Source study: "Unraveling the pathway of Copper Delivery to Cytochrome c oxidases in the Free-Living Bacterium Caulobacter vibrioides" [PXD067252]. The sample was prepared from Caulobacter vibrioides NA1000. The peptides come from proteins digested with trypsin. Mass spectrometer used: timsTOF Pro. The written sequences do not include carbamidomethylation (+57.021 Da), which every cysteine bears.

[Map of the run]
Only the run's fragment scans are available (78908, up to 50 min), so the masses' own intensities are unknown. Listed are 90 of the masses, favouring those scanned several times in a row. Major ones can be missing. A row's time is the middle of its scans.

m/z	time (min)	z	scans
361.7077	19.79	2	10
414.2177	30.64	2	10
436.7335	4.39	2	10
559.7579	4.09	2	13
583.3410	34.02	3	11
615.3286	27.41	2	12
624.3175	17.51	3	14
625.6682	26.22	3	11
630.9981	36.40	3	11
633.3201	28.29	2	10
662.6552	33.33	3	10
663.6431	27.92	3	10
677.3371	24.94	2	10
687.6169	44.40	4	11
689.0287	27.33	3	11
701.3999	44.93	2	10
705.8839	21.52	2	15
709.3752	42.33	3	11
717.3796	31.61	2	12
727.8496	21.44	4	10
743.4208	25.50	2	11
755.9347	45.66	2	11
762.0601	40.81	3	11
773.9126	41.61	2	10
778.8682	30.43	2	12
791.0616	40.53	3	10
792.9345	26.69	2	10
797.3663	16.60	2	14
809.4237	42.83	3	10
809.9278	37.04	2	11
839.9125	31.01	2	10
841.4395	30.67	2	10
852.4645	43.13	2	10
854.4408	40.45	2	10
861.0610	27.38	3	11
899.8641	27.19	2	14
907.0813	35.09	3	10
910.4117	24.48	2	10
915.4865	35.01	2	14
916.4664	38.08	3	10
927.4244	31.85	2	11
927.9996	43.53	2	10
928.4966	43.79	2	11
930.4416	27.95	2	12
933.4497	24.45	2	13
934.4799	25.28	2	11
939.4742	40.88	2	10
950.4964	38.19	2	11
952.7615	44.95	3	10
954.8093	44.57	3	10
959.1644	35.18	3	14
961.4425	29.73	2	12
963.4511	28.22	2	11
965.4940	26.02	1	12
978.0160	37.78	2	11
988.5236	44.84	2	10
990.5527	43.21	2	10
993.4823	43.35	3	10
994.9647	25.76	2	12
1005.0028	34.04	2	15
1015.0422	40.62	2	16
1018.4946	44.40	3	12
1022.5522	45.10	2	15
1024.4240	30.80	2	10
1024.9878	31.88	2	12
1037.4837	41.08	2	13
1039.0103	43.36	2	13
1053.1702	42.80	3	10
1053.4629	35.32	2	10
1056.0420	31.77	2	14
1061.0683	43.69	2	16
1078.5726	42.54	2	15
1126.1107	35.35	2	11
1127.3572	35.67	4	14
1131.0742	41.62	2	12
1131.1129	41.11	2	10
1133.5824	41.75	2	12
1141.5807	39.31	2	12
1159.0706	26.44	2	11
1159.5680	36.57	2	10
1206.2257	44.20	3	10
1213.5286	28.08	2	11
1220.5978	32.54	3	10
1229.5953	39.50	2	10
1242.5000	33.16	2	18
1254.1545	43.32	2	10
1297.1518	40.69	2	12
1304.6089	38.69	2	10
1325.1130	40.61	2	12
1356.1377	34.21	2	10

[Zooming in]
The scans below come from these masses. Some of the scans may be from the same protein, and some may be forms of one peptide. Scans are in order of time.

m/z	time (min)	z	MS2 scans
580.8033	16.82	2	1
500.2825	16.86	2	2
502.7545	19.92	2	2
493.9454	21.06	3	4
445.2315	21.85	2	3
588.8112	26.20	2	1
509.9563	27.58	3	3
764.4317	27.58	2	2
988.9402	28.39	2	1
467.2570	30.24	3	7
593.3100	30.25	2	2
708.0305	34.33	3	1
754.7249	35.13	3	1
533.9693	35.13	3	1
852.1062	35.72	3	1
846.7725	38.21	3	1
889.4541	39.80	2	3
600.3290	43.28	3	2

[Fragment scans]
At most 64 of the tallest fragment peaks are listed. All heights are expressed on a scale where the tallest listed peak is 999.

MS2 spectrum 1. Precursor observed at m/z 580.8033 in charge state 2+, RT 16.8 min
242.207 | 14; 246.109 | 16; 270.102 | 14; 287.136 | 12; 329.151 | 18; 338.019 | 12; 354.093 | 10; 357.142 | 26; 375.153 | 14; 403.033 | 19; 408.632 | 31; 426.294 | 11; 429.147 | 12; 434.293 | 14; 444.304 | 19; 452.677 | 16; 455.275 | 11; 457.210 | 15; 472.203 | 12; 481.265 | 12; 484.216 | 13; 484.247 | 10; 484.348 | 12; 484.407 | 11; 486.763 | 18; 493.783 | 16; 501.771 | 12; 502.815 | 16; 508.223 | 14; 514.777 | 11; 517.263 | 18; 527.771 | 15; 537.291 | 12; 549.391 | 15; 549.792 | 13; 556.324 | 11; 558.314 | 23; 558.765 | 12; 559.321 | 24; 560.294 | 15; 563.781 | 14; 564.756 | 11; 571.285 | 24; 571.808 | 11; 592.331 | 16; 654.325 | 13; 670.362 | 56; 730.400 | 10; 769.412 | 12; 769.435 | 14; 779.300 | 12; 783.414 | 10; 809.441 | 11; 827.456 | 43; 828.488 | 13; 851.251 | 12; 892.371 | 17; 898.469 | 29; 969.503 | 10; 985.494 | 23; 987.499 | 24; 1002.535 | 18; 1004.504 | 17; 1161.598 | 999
Top hit: SASEVQDLRR
Certainty: good
From: Helix-turn-helix transcriptional regulator (CCNA_01058, A0A0H3C777)
Interpreted peaks: 444.304: y3, 1002.535: y8, 501.771: y8^2, 537.291: y9^2, 246.109: b3, 375.153: b4, 426.294: y3-H2O, 670.362: y5-NH3, 769.435: y6-NH3, 898.469: y7-NH3, 357.142: b4-H2O

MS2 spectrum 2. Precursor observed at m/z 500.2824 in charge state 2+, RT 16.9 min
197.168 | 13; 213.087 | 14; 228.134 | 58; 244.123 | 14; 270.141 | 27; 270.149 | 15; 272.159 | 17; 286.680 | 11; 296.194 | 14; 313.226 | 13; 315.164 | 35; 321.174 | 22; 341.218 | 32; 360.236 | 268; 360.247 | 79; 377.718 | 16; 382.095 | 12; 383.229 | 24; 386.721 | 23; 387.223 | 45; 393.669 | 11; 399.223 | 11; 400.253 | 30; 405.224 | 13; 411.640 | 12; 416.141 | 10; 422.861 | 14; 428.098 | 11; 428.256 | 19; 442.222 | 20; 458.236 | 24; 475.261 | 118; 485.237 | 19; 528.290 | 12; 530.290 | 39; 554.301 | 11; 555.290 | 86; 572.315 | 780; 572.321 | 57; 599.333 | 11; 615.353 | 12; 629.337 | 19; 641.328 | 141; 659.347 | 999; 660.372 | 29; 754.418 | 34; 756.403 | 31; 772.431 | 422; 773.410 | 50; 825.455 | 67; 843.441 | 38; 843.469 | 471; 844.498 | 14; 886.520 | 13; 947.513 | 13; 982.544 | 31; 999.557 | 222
Top hit: GVALSPDGKR
Certainty: firm
From: Xaa-pro dipeptidyl-peptidase (CCNA_02237, A0A0H3CBJ5)
Interpreted peaks: 360.236: y3, 475.261: y4, 572.315: y5, 659.347: y6, 772.431: y7, 386.721: y7^2, 843.469: y8, 228.134: b3, 341.218: b4, 458.236: y4-NH3, 554.301: y5-H2O, 555.290: y5-NH3, 321.174: y6-H2O^2, 754.418: y7-H2O, 377.718: y7-H2O^2, 313.226: a4, 999.557: p, 213.087: internal-PD, 272.159: internal-ALS

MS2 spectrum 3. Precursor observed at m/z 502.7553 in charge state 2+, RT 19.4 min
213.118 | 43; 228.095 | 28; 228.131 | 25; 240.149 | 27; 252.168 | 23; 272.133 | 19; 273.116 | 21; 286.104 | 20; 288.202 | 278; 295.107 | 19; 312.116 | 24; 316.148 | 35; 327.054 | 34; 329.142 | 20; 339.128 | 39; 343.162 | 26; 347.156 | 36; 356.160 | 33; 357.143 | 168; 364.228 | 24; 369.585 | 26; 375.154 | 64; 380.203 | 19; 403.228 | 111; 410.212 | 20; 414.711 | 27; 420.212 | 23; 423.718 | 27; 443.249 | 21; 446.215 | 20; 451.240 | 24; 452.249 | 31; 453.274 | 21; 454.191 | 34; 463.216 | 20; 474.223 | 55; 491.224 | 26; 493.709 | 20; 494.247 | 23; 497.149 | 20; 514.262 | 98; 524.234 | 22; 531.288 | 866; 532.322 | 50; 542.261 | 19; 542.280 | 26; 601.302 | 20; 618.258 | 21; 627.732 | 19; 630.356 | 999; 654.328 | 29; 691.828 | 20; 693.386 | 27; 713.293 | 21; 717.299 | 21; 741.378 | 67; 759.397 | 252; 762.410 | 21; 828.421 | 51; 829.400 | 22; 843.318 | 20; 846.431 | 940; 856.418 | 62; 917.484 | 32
Against scan 1, this peptide measures about 156.10 Da lighter. Shared peaks include that scan's b4. Shifted by that mass, divided by the ion's charge: scan 1's y3 to 288.202 (y2 here), y8 to 846.431 (y7 here), y8^2 to 423.718 (y7^2 here).
Top hit: SASEVQDLR
Certainty: firm
From: Helix-turn-helix transcriptional regulator (CCNA_01058, A0A0H3C777)
Interpreted peaks: 288.202: y2, 403.228: y3, 531.288: y4, 630.356: y5, 759.397: y6, 380.203: y6^2, 846.431: y7, 423.718: y7^2, 375.154: b4, 474.223: b5, 717.299: b7, 514.262: y4-NH3, 741.378: y6-H2O, 828.421: y7-H2O, 829.400: y7-NH3, 414.711: y7-H2O^2, 228.095: b3-H2O, 357.143: b4-H2O, 347.156: a4, 494.247: p-NH3^2, 316.148: internal-SEV, 343.162: internal-VQD

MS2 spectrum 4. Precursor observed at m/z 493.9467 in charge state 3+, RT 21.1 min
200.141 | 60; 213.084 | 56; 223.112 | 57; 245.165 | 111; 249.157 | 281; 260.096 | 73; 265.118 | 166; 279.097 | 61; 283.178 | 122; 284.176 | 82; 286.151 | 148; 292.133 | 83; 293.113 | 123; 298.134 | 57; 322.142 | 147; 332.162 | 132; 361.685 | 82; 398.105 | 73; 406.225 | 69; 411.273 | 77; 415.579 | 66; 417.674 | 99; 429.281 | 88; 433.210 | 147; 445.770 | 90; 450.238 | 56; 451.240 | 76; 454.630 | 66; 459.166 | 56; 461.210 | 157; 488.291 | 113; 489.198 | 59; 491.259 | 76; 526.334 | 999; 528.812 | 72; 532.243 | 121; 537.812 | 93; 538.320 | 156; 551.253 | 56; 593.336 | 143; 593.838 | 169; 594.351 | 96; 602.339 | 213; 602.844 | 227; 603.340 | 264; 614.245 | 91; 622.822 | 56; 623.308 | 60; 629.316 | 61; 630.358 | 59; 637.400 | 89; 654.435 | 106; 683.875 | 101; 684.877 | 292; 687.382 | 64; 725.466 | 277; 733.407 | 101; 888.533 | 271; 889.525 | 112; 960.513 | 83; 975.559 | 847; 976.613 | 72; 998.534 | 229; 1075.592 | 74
Top hit: LYEVSYAKPGKPK
Certainty: firm
From: Xaa-pro dipeptidyl-peptidase (CCNA_02237, A0A0H3CBJ5)
Interpreted peaks: 429.281: y4, 526.334: y5, 654.435: y6, 725.466: y7, 888.533: y8, 975.559: y9, 488.291: y9^2, 537.812: y10^2, 602.339: y11^2, 683.875: y12^2, 411.273: y4-H2O, 637.400: y6-NH3, 528.812: y10-H2O^2, 593.336: y11-H2O^2, 249.157: a2, 200.141: internal-AK, 265.118: internal-YE-CO, 283.178: internal-KPG, 293.113: internal-YE, 322.142: internal-SYA, 593.838: y11-H2O^2 iso1, 602.844: y11^2 iso1

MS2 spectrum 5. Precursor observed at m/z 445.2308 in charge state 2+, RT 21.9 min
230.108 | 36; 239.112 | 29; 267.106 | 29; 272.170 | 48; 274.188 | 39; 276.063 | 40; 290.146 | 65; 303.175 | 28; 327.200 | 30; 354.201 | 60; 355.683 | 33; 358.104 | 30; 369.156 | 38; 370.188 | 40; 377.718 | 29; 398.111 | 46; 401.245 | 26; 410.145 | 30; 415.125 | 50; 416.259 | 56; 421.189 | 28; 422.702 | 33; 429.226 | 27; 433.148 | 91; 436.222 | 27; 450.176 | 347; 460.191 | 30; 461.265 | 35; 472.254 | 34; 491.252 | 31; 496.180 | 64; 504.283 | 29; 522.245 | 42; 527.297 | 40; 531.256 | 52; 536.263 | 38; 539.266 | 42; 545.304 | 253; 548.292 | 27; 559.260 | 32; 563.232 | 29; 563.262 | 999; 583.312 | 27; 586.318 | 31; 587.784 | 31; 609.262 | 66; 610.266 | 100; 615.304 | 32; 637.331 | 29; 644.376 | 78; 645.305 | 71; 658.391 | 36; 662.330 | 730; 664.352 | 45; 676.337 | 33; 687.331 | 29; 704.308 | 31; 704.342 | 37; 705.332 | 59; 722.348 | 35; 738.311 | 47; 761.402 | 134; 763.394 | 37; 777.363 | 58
Top hit: GAVVLCDR
Certainty: firm
From: Thymidylate kinase (tmk, Q9RQJ9)
Interpreted peaks: 290.146: y2, 450.176: y3, 563.262: y4, 662.330: y5, 761.402: y6, 327.200: b4, 433.148: y3-NH3, 645.305: y5-NH3, 436.222: p-H2O^2, 276.063: internal-CD

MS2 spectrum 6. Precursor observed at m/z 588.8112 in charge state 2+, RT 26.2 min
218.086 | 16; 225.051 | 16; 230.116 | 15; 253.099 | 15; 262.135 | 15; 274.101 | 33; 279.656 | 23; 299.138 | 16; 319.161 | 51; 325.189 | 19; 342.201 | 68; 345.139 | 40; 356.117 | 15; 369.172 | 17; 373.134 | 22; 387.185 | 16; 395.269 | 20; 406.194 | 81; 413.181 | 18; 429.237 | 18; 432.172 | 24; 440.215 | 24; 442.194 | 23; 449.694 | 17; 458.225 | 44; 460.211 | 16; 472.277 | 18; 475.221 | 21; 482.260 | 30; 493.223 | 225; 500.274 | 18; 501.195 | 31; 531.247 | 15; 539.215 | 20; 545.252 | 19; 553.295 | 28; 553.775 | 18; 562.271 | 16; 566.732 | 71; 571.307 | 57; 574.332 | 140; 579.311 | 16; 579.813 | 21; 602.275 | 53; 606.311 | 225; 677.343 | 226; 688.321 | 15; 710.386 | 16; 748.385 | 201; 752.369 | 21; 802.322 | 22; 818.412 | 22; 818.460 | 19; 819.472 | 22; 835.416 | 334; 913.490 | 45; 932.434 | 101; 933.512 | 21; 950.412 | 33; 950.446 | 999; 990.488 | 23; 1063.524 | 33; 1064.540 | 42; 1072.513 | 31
Top hit: LIDSAALSSGDK
Certainty: firm
From: Xaa-pro dipeptidyl-peptidase (CCNA_02237, A0A0H3CBJ5)
Interpreted peaks: 262.135: y2, 319.161: y3, 406.194: y4, 493.223: y5, 606.311: y6, 677.343: y7, 748.385: y8, 835.416: y9, 950.446: y10, 1063.524: y11, 342.201: b3, 429.237: b4, 500.274: b5, 571.307: b6, 475.221: y5-H2O, 932.434: y10-H2O, 482.260: b5-H2O, 553.295: b6-H2O, 472.277: a5, 579.813: p-H2O^2, 230.116: internal-SAA, 274.101: internal-DSA, 345.139: internal-DSAA, 387.185: internal-IDSA

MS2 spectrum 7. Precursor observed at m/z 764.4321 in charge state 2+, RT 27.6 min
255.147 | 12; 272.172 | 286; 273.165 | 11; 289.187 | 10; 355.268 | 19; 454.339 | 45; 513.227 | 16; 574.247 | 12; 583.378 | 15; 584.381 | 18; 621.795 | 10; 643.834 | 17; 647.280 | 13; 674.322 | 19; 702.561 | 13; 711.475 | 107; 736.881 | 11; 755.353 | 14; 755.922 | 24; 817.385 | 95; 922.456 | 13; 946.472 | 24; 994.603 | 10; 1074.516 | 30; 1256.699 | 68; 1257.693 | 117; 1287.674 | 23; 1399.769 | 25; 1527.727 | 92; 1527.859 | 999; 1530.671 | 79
Top hit: KLLVEKPGEFDPR
Certainty: firm
From: Fructose-1,6-bisphosphate aldolase (CCNA_03360, A0A0H3CBD8)
Interpreted peaks: 272.172: y2, 817.385: y7, 1074.516: y9, 643.834: y11^2, 1399.769: y12, 355.268: b3, 454.339: b4, 583.378: b5, 711.475: b6, 994.603: b9, 1256.699: b11, 255.147: y2-NH3, 755.922: p-NH3^2, 1527.859: p

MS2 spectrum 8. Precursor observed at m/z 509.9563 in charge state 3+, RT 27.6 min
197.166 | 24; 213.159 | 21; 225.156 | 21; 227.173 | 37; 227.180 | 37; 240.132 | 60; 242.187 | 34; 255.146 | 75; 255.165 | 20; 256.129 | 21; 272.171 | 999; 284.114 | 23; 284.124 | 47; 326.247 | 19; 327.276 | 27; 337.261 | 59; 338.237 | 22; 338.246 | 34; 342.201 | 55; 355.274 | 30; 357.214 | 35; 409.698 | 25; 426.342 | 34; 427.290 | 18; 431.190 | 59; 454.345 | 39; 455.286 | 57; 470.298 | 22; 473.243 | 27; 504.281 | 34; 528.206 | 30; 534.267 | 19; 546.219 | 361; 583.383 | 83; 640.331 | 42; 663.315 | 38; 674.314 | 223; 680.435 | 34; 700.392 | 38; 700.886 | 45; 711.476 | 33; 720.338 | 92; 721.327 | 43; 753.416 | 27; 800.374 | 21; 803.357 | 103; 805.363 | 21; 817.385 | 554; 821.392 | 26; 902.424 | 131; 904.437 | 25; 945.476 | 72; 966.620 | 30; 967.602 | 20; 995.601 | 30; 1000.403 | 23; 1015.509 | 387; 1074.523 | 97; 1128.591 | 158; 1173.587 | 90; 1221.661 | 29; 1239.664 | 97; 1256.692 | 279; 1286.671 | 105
The same neutral mass as scan 7, at another charge and at about the same time. Shared peaks include that scan's b3, b4, b5, b6, b11, y2, y7 and y9.
Top hit: KLLVEKPGEFDPR
Certainty: firm
From: Fructose-1,6-bisphosphate aldolase (CCNA_03360, A0A0H3CBD8)
Interpreted peaks: 272.171: y2, 534.267: y4, 663.315: y5, 720.338: y6, 817.385: y7, 945.476: y8, 473.243: y8^2, 1074.523: y9, 1173.587: y10, 1286.671: y11, 700.392: y12^2, 242.187: b2, 355.274: b3, 454.345: b4, 583.383: b5, 711.476: b6, 1256.692: b11, 255.146: y2-NH3, 225.156: b2-NH3, 337.261: b3-H2O, 338.246: b3-NH3, 1239.664: b11-NH3, 327.276: a3, 426.342: a4, 504.281: p-NH3^3, 213.159: internal-LV, 284.124: internal-PGE, 326.247: internal-LLV, 342.201: internal-LVE, 357.214: internal-VEK, 431.190: internal-PGEF, 455.286: internal-LLVE, 470.298: internal-LVEK, 546.219: internal-PGEFD

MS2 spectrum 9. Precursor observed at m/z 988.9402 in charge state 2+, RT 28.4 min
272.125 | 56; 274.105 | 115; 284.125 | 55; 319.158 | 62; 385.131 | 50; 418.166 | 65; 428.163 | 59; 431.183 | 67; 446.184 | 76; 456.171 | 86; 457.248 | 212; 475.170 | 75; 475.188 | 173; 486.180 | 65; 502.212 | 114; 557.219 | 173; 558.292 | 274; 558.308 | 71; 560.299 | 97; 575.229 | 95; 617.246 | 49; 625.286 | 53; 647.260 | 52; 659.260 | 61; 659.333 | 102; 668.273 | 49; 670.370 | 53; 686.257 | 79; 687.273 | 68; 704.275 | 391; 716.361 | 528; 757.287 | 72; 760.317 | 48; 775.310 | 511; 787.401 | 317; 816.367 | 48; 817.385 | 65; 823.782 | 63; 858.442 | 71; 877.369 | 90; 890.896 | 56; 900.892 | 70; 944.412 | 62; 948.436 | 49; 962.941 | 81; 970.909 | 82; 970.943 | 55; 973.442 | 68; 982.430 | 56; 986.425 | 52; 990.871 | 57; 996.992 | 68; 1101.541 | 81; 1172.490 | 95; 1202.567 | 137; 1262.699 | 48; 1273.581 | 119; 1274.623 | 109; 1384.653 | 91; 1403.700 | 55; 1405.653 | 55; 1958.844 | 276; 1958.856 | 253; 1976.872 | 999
Top hit: no peptide assigned

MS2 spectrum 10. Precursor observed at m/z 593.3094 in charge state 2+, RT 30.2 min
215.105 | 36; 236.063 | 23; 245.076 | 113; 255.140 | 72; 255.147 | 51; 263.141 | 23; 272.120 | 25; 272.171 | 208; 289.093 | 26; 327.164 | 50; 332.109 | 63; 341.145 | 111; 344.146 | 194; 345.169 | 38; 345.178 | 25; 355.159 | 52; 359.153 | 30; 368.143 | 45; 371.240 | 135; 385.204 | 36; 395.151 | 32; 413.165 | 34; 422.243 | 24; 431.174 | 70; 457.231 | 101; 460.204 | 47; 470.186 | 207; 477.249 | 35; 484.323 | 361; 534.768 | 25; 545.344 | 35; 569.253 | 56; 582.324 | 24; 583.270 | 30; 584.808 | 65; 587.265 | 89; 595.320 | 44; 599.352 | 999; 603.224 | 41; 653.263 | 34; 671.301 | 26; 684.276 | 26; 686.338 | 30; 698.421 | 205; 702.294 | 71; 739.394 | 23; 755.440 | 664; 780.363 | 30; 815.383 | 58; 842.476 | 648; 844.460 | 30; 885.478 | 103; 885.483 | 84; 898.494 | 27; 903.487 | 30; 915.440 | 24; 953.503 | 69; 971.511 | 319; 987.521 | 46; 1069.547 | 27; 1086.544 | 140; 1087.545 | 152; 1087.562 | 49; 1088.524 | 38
Top hit: VDESGVDIVPR
Certainty: firm
From: Xaa-pro dipeptidyl-peptidase (CCNA_02237, A0A0H3CBJ5)
Interpreted peaks: 272.171: y2, 371.240: y3, 484.323: y4, 599.352: y5, 698.421: y6, 755.440: y7, 842.476: y8, 971.511: y9, 1086.544: y10, 215.105: b2, 344.146: b3, 431.174: b4, 587.265: b6, 702.294: b7, 815.383: b8, 255.147: y2-NH3, 582.324: y5-NH3, 953.503: y9-H2O, 477.249: y9-H2O^2, 534.768: y10-H2O^2, 413.165: b4-H2O, 470.186: b5-H2O, 569.253: b6-H2O, 684.276: b7-H2O, 245.076: internal-DE, 332.109: internal-DES, 359.153: internal-SGVD, 1087.545: y10 iso1

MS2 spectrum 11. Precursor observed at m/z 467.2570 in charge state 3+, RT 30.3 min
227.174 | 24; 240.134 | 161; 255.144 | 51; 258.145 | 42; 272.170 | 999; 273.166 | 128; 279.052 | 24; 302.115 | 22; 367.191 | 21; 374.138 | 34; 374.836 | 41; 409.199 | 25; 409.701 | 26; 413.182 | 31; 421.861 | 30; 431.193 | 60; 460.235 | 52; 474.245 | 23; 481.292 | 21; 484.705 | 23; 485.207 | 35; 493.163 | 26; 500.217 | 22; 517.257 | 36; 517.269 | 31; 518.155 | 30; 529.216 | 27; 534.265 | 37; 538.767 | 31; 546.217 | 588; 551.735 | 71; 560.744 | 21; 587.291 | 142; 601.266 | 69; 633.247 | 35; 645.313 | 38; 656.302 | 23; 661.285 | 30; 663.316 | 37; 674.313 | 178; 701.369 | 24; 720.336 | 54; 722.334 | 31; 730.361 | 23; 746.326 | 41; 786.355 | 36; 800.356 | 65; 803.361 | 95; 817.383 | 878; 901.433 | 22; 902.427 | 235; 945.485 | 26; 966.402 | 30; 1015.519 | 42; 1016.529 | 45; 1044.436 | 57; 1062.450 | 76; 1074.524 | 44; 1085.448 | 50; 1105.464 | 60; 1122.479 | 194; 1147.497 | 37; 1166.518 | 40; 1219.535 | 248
Against scan 8, this peptide measures about 128.10 Da lighter. Shared peaks include that scan's y2, y4, y5, y6, y7, y8 and y9. Shifted by that mass, divided by the ion's charge: scan 8's b3 to 227.174 (b2 here), y8^2 to 409.199 (y7^2 here).
Top hit: LLVEKPGEFDPR
Certainty: firm
From: Fructose-1,6-bisphosphate aldolase (CCNA_03360, A0A0H3CBD8)
Interpreted peaks: 272.170: y2, 534.265: y4, 663.316: y5, 720.336: y6, 817.383: y7, 409.199: y7^2, 945.485: y8, 1074.524: y9, 587.291: y10^2, 227.174: b2, 255.144: y2-NH3, 800.356: y7-NH3, 240.134: internal-EK-H2O, 258.145: internal-EK, 431.193: internal-PGEF, 546.217: internal-PGEFD, 409.701: y7^2 iso1

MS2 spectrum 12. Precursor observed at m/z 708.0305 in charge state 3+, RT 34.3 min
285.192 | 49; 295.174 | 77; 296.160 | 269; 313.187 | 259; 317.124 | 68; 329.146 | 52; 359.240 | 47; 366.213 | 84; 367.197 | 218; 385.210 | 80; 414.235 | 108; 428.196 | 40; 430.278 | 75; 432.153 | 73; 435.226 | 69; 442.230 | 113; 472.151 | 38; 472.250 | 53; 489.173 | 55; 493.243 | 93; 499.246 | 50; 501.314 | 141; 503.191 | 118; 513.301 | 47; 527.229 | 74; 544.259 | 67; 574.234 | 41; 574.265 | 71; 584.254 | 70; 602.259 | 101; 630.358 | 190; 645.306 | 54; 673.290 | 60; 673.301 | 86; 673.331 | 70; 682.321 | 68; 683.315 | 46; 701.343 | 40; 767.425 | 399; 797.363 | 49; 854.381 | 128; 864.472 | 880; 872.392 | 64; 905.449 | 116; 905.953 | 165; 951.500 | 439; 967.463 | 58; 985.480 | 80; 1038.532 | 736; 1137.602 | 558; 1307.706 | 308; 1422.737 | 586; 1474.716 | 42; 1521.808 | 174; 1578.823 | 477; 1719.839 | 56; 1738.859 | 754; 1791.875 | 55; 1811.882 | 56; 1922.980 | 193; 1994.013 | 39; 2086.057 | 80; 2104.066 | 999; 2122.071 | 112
Top hit: QALACGVDGIVSSPHEAALAR
Certainty: fair
Other candidates: QAIACGVDGIVSSPHEAALAR (speculative)
Leucine and isoleucine cannot be told apart here.
From: Orotidine 5'-phosphate decarboxylase (pyrF, B8GXJ5)
Interpreted peaks, assuming the first: 359.240: y3, 430.278: y4, 501.314: y5, 630.358: y6, 767.425: y7, 864.472: y8, 951.500: y9, 1038.532: y10, 1137.602: y11, 1307.706: y13, 1422.737: y14, 1521.808: y15, 1578.823: y16, 1738.859: y17, 905.449: y18^2, 1922.980: y19, 1994.013: y20, 313.187: b3, 544.259: b5, 872.392: b9, 985.480: b10, 1791.875: y18-H2O, 295.174: b3-H2O, 296.160: b3-NH3, 366.213: b4-H2O, 367.197: b4-NH3, 527.229: b5-NH3, 584.254: b6-NH3, 683.315: b7-NH3, 797.363: b8-H2O, 854.381: b9-H2O, 967.463: b10-H2O, 1474.716: b15-H2O, 285.192: a3, 2122.071: p, 329.146: internal-GVDG, 385.210: internal-VDGI, 432.153: internal-CGVD, 905.953: y18^2 iso1

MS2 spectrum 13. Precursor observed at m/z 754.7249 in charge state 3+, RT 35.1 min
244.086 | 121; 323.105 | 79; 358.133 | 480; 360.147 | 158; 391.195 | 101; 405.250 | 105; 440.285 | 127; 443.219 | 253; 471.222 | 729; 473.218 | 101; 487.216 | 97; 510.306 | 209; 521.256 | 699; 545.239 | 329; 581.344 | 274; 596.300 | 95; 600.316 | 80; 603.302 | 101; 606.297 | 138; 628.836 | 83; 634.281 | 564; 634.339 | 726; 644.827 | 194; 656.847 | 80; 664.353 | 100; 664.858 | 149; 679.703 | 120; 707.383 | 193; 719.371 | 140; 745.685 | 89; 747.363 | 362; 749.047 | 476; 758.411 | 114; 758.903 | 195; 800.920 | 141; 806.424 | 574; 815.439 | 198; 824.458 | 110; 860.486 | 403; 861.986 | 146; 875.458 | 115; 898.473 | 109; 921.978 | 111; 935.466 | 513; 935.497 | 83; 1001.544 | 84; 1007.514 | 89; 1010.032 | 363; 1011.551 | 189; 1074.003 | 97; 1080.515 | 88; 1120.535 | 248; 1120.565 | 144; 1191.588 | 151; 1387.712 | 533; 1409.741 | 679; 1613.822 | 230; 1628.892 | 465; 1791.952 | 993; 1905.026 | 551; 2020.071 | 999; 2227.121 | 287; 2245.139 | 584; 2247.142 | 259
Top hit: DQNLYIKPVAGGAETALTTDGK
Certainty: firm
From: Xaa-pro dipeptidyl-peptidase (CCNA_02237, A0A0H3CBJ5)
Interpreted peaks: 521.256: y5, 634.339: y6, 806.424: y8, 935.466: y9, 1120.535: y12, 1191.588: y13, 596.300: y13^2, 1387.712: y15, 758.411: y16^2, 1628.892: y17, 1791.952: y18, 1905.026: y19, 1010.032: y20^2, 358.133: b3, 471.222: b4, 634.281: b5, 747.363: b6, 875.458: b7, 600.316: b11^2, 628.836: b12^2, 664.353: b13^2, 921.978: b18^2, 1001.544: y20-NH3^2, 719.371: a6, 749.047: p-NH3^3, 391.195: internal-NLY, 405.250: internal-YIK, 664.858: b13^2 iso1

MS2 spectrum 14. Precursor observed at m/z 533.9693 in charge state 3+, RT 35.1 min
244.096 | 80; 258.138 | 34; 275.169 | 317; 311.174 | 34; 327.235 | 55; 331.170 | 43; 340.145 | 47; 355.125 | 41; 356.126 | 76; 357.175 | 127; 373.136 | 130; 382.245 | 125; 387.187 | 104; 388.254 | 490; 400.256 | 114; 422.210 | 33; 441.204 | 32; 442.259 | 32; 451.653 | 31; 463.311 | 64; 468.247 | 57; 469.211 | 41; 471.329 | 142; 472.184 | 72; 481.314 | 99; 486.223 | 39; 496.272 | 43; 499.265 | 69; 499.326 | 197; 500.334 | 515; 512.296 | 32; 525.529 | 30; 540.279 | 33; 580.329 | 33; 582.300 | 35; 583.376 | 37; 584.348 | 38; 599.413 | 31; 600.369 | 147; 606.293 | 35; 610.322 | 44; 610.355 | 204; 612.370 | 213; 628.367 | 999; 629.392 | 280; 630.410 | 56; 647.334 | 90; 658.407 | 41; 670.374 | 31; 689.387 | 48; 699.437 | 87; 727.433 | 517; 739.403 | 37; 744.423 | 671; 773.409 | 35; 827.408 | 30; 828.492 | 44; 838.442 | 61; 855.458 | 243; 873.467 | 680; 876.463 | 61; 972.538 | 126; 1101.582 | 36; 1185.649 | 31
Top hit: KLGTVEVEDQLLGAK
Certainty: firm
From: Xaa-pro dipeptidyl-peptidase (CCNA_02237, A0A0H3CBJ5)
Interpreted peaks: 275.169: y3, 388.254: y4, 629.392: y6, 744.423: y7, 873.467: y8, 972.538: y9, 1101.582: y10, 400.256: b4, 499.326: b5, 628.367: b6, 727.433: b7, 612.370: y6-NH3, 855.458: y8-H2O, 382.245: b4-H2O, 481.314: b5-H2O, 610.355: b6-H2O, 471.329: a5, 600.369: a6, 699.437: a7, 355.125: internal-EDQ-H2O, 357.175: internal-DQL, 373.136: internal-EDQ, 387.187: internal-GTVE

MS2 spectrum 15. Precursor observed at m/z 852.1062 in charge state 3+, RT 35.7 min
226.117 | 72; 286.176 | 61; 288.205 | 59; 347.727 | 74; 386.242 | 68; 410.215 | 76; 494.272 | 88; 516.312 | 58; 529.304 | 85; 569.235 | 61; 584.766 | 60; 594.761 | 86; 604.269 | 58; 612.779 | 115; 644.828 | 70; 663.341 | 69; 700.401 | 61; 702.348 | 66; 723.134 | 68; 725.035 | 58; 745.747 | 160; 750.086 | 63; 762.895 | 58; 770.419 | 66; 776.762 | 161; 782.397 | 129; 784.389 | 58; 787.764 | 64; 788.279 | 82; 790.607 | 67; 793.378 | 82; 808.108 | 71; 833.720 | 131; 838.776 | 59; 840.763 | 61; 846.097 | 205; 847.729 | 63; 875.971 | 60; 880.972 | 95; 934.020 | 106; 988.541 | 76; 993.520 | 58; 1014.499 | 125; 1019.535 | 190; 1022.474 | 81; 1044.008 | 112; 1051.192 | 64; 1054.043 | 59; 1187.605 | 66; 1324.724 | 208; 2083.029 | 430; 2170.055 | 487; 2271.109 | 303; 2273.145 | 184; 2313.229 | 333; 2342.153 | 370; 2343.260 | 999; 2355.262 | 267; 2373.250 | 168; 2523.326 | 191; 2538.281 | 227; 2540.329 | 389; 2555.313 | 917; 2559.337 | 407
Top hit: VLATSGCDLLTVHAEPQVM(ox)QAAVK
Certainty: good
From: Orotidine 5'-phosphate decarboxylase (pyrF, B8GXJ5)
Interpreted peaks: 516.312: y5, 663.341: y6, 494.272: y9^2, 1187.605: y11, 762.895: y14^2, 875.971: y16^2, 2083.029: y19, 2170.055: y20, 2271.109: y21, 2342.153: y22, 529.304: b6, 784.389: b15^2, 846.097: p-H2O^3, 286.176: internal-LAT

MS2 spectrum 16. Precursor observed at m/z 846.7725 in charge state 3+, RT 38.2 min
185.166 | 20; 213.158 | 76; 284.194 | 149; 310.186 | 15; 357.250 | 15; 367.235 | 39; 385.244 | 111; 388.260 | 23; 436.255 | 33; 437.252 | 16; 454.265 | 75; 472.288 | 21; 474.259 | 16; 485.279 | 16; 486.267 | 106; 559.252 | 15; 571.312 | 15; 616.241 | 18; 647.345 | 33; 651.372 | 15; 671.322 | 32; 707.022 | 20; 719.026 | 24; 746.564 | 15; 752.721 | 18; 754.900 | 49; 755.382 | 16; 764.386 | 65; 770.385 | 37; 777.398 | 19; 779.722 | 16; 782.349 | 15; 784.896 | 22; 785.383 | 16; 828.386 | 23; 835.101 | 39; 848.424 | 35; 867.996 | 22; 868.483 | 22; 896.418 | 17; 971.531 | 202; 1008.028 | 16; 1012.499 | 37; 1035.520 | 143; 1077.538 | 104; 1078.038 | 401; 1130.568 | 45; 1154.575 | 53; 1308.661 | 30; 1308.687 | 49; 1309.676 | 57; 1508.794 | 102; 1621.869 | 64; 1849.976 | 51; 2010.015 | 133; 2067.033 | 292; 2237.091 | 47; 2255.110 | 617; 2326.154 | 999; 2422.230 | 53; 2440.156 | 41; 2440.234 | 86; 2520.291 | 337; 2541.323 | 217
Against scan 15, the neutral mass is about 16.00 Da lighter. Moved by the same mass, divided by the ion's charge: that scan's y6 to 647.345, y9^2 to 486.267, y14^2 to 754.900, y19 to 2067.033, y21 to 2255.110.
Top hit: VLATSGCDLLTVHAEPQVMQAAVK
Certainty: firm
From: Orotidine 5'-phosphate decarboxylase (pyrF, B8GXJ5)
Interpreted peaks: 388.260: y4, 647.345: y6, 971.531: y9, 486.267: y9^2, 1308.661: y12, 1508.794: y14, 754.900: y14^2, 1621.869: y15, 867.996: y16^2, 1849.976: y17, 2010.015: y18, 2067.033: y19, 1077.538: y20^2, 2255.110: y21, 2326.154: y22, 213.158: b2, 284.194: b3, 385.244: b4, 1154.575: y11-NH3, 2237.091: y21-H2O, 2422.230: y23-NH3, 367.235: b4-H2O, 454.265: b5-H2O, 671.322: b7-H2O, 1012.499: b10-H2O, 185.166: a2, 357.250: a4

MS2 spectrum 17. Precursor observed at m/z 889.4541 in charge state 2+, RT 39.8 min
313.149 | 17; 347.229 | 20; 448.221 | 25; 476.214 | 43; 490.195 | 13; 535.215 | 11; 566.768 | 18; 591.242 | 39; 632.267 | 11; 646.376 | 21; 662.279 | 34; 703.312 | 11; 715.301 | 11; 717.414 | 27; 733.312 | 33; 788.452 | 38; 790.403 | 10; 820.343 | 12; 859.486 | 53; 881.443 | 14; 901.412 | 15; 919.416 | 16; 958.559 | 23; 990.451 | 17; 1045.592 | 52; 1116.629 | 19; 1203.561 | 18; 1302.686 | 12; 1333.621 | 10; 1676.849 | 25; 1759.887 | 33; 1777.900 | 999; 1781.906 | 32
Top hit: TPNYDAASVAAAAEVLSK
Certainty: firm
From: Phospho-2-dehydro-3-deoxyheptonate aldolase (CCNA_01463, A0A0H3C6M7)
Interpreted peaks: 347.229: y3, 646.376: y6, 717.414: y7, 788.452: y8, 859.486: y9, 958.559: y10, 1045.592: y11, 1116.629: y12, 1302.686: y14, 790.403: y16^2, 1676.849: y17, 313.149: b3, 476.214: b4, 591.242: b5, 662.279: b6, 733.312: b7, 820.343: b8, 919.416: b9, 990.451: b10, 1203.561: b13, 715.301: b7-H2O, 901.412: b9-H2O, 448.221: a4, 1777.900: p, 490.195: internal-PNYD, 632.267: internal-PNYDAA

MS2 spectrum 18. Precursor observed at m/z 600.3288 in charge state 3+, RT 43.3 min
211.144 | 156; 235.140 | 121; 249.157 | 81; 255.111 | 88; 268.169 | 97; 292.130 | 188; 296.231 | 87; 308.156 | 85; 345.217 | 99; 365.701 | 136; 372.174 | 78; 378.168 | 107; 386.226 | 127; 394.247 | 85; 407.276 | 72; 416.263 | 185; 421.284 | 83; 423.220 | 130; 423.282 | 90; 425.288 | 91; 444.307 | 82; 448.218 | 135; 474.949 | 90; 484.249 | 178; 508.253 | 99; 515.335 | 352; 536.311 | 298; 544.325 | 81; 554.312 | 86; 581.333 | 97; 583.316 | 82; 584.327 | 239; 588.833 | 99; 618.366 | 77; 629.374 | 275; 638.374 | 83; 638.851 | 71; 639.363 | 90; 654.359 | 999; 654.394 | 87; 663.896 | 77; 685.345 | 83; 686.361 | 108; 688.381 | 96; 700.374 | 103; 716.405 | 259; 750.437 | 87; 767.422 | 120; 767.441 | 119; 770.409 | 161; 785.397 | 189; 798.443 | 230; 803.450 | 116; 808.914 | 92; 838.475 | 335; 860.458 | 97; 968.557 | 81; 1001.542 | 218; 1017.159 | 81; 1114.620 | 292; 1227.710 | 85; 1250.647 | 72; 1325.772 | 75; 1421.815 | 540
Top hit: YVDPPLLYAIAVEHAK
Certainty: firm
From: Patatin family phospholipase domain protein (CCNA_02996, A0A0H3CAH3)
Interpreted peaks: 484.249: y4, 583.316: y5, 654.359: y6, 767.441: y7, 838.475: y8, 1001.542: y9, 1114.620: y10, 1227.710: y11, 1421.815: y13, 378.168: b3, 685.345: b6, 798.443: b7, 235.140: a2, 421.284: internal-PPLL

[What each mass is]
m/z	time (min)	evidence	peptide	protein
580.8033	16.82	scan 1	SASEVQDLRR	Helix-turn-helix transcriptional regulator (A0A0H3C777)
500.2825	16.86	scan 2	GVALSPDGKR	Xaa-pro dipeptidyl-peptidase (A0A0H3CBJ5)
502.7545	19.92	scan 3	SASEVQDLR	Helix-turn-helix transcriptional regulator (A0A0H3C777)
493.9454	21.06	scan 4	LYEVSYAKPGKPK	Xaa-pro dipeptidyl-peptidase (A0A0H3CBJ5)
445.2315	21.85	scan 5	GAVVLCDR	tmk
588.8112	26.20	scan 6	LIDSAALSSGDK	Xaa-pro dipeptidyl-peptidase (A0A0H3CBJ5)
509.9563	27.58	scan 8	KLLVEKPGEFDPR	Fructose-1,6-bisphosphate aldolase (A0A0H3CBD8)
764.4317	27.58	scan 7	KLLVEKPGEFDPR	Fructose-1,6-bisphosphate aldolase (A0A0H3CBD8)
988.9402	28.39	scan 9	not assigned	-
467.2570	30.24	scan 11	LLVEKPGEFDPR	Fructose-1,6-bisphosphate aldolase (A0A0H3CBD8)
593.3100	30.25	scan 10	VDESGVDIVPR	Xaa-pro dipeptidyl-peptidase (A0A0H3CBJ5)
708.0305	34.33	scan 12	QALACGVDGIVSSPHEAALAR (I or L uncertain)	pyrF
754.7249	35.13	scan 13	DQNLYIKPVAGGAETALTTDGK	Xaa-pro dipeptidyl-peptidase (A0A0H3CBJ5)
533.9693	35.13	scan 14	KLGTVEVEDQLLGAK	Xaa-pro dipeptidyl-peptidase (A0A0H3CBJ5)
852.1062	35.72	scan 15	VLATSGCDLLTVHAEPQVM(ox)QAAVK	pyrF
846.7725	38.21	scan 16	VLATSGCDLLTVHAEPQVMQAAVK	pyrF
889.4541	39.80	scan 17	TPNYDAASVAAAAEVLSK	Phospho-2-dehydro-3-deoxyheptonate aldolase (A0A0H3C6M7)
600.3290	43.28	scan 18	YVDPPLLYAIAVEHAK	Patatin family phospholipase domain protein (A0A0H3CAH3)

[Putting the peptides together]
- Scans 1 and 3: 2 peptides of Helix-turn-helix transcriptional regulator (CCNA_01058, A0A0H3C777). These scans cover residues 9-18 of its 99 residues.
- Scans 2, 4, 6, 10, 13 and 14: 6 peptides of Xaa-pro dipeptidyl-peptidase (CCNA_02237, A0A0H3CBJ5). These scans cover residues 42-51, 80-91, 168-189, 225-235, 406-418 and 570-584 of its 738 residues.
- Scans 7, 8 and 11: 2 peptides of Fructose-1,6-bisphosphate aldolase (CCNA_03360, A0A0H3CBD8). These scans cover residues 290-302 of its 363 residues.
- Scans 12, 15 and 16: 2 peptides of Orotidine 5'-phosphate decarboxylase (pyrF, B8GXJ5). These scans cover residues 77-100 and 142-162 of its 233 residues.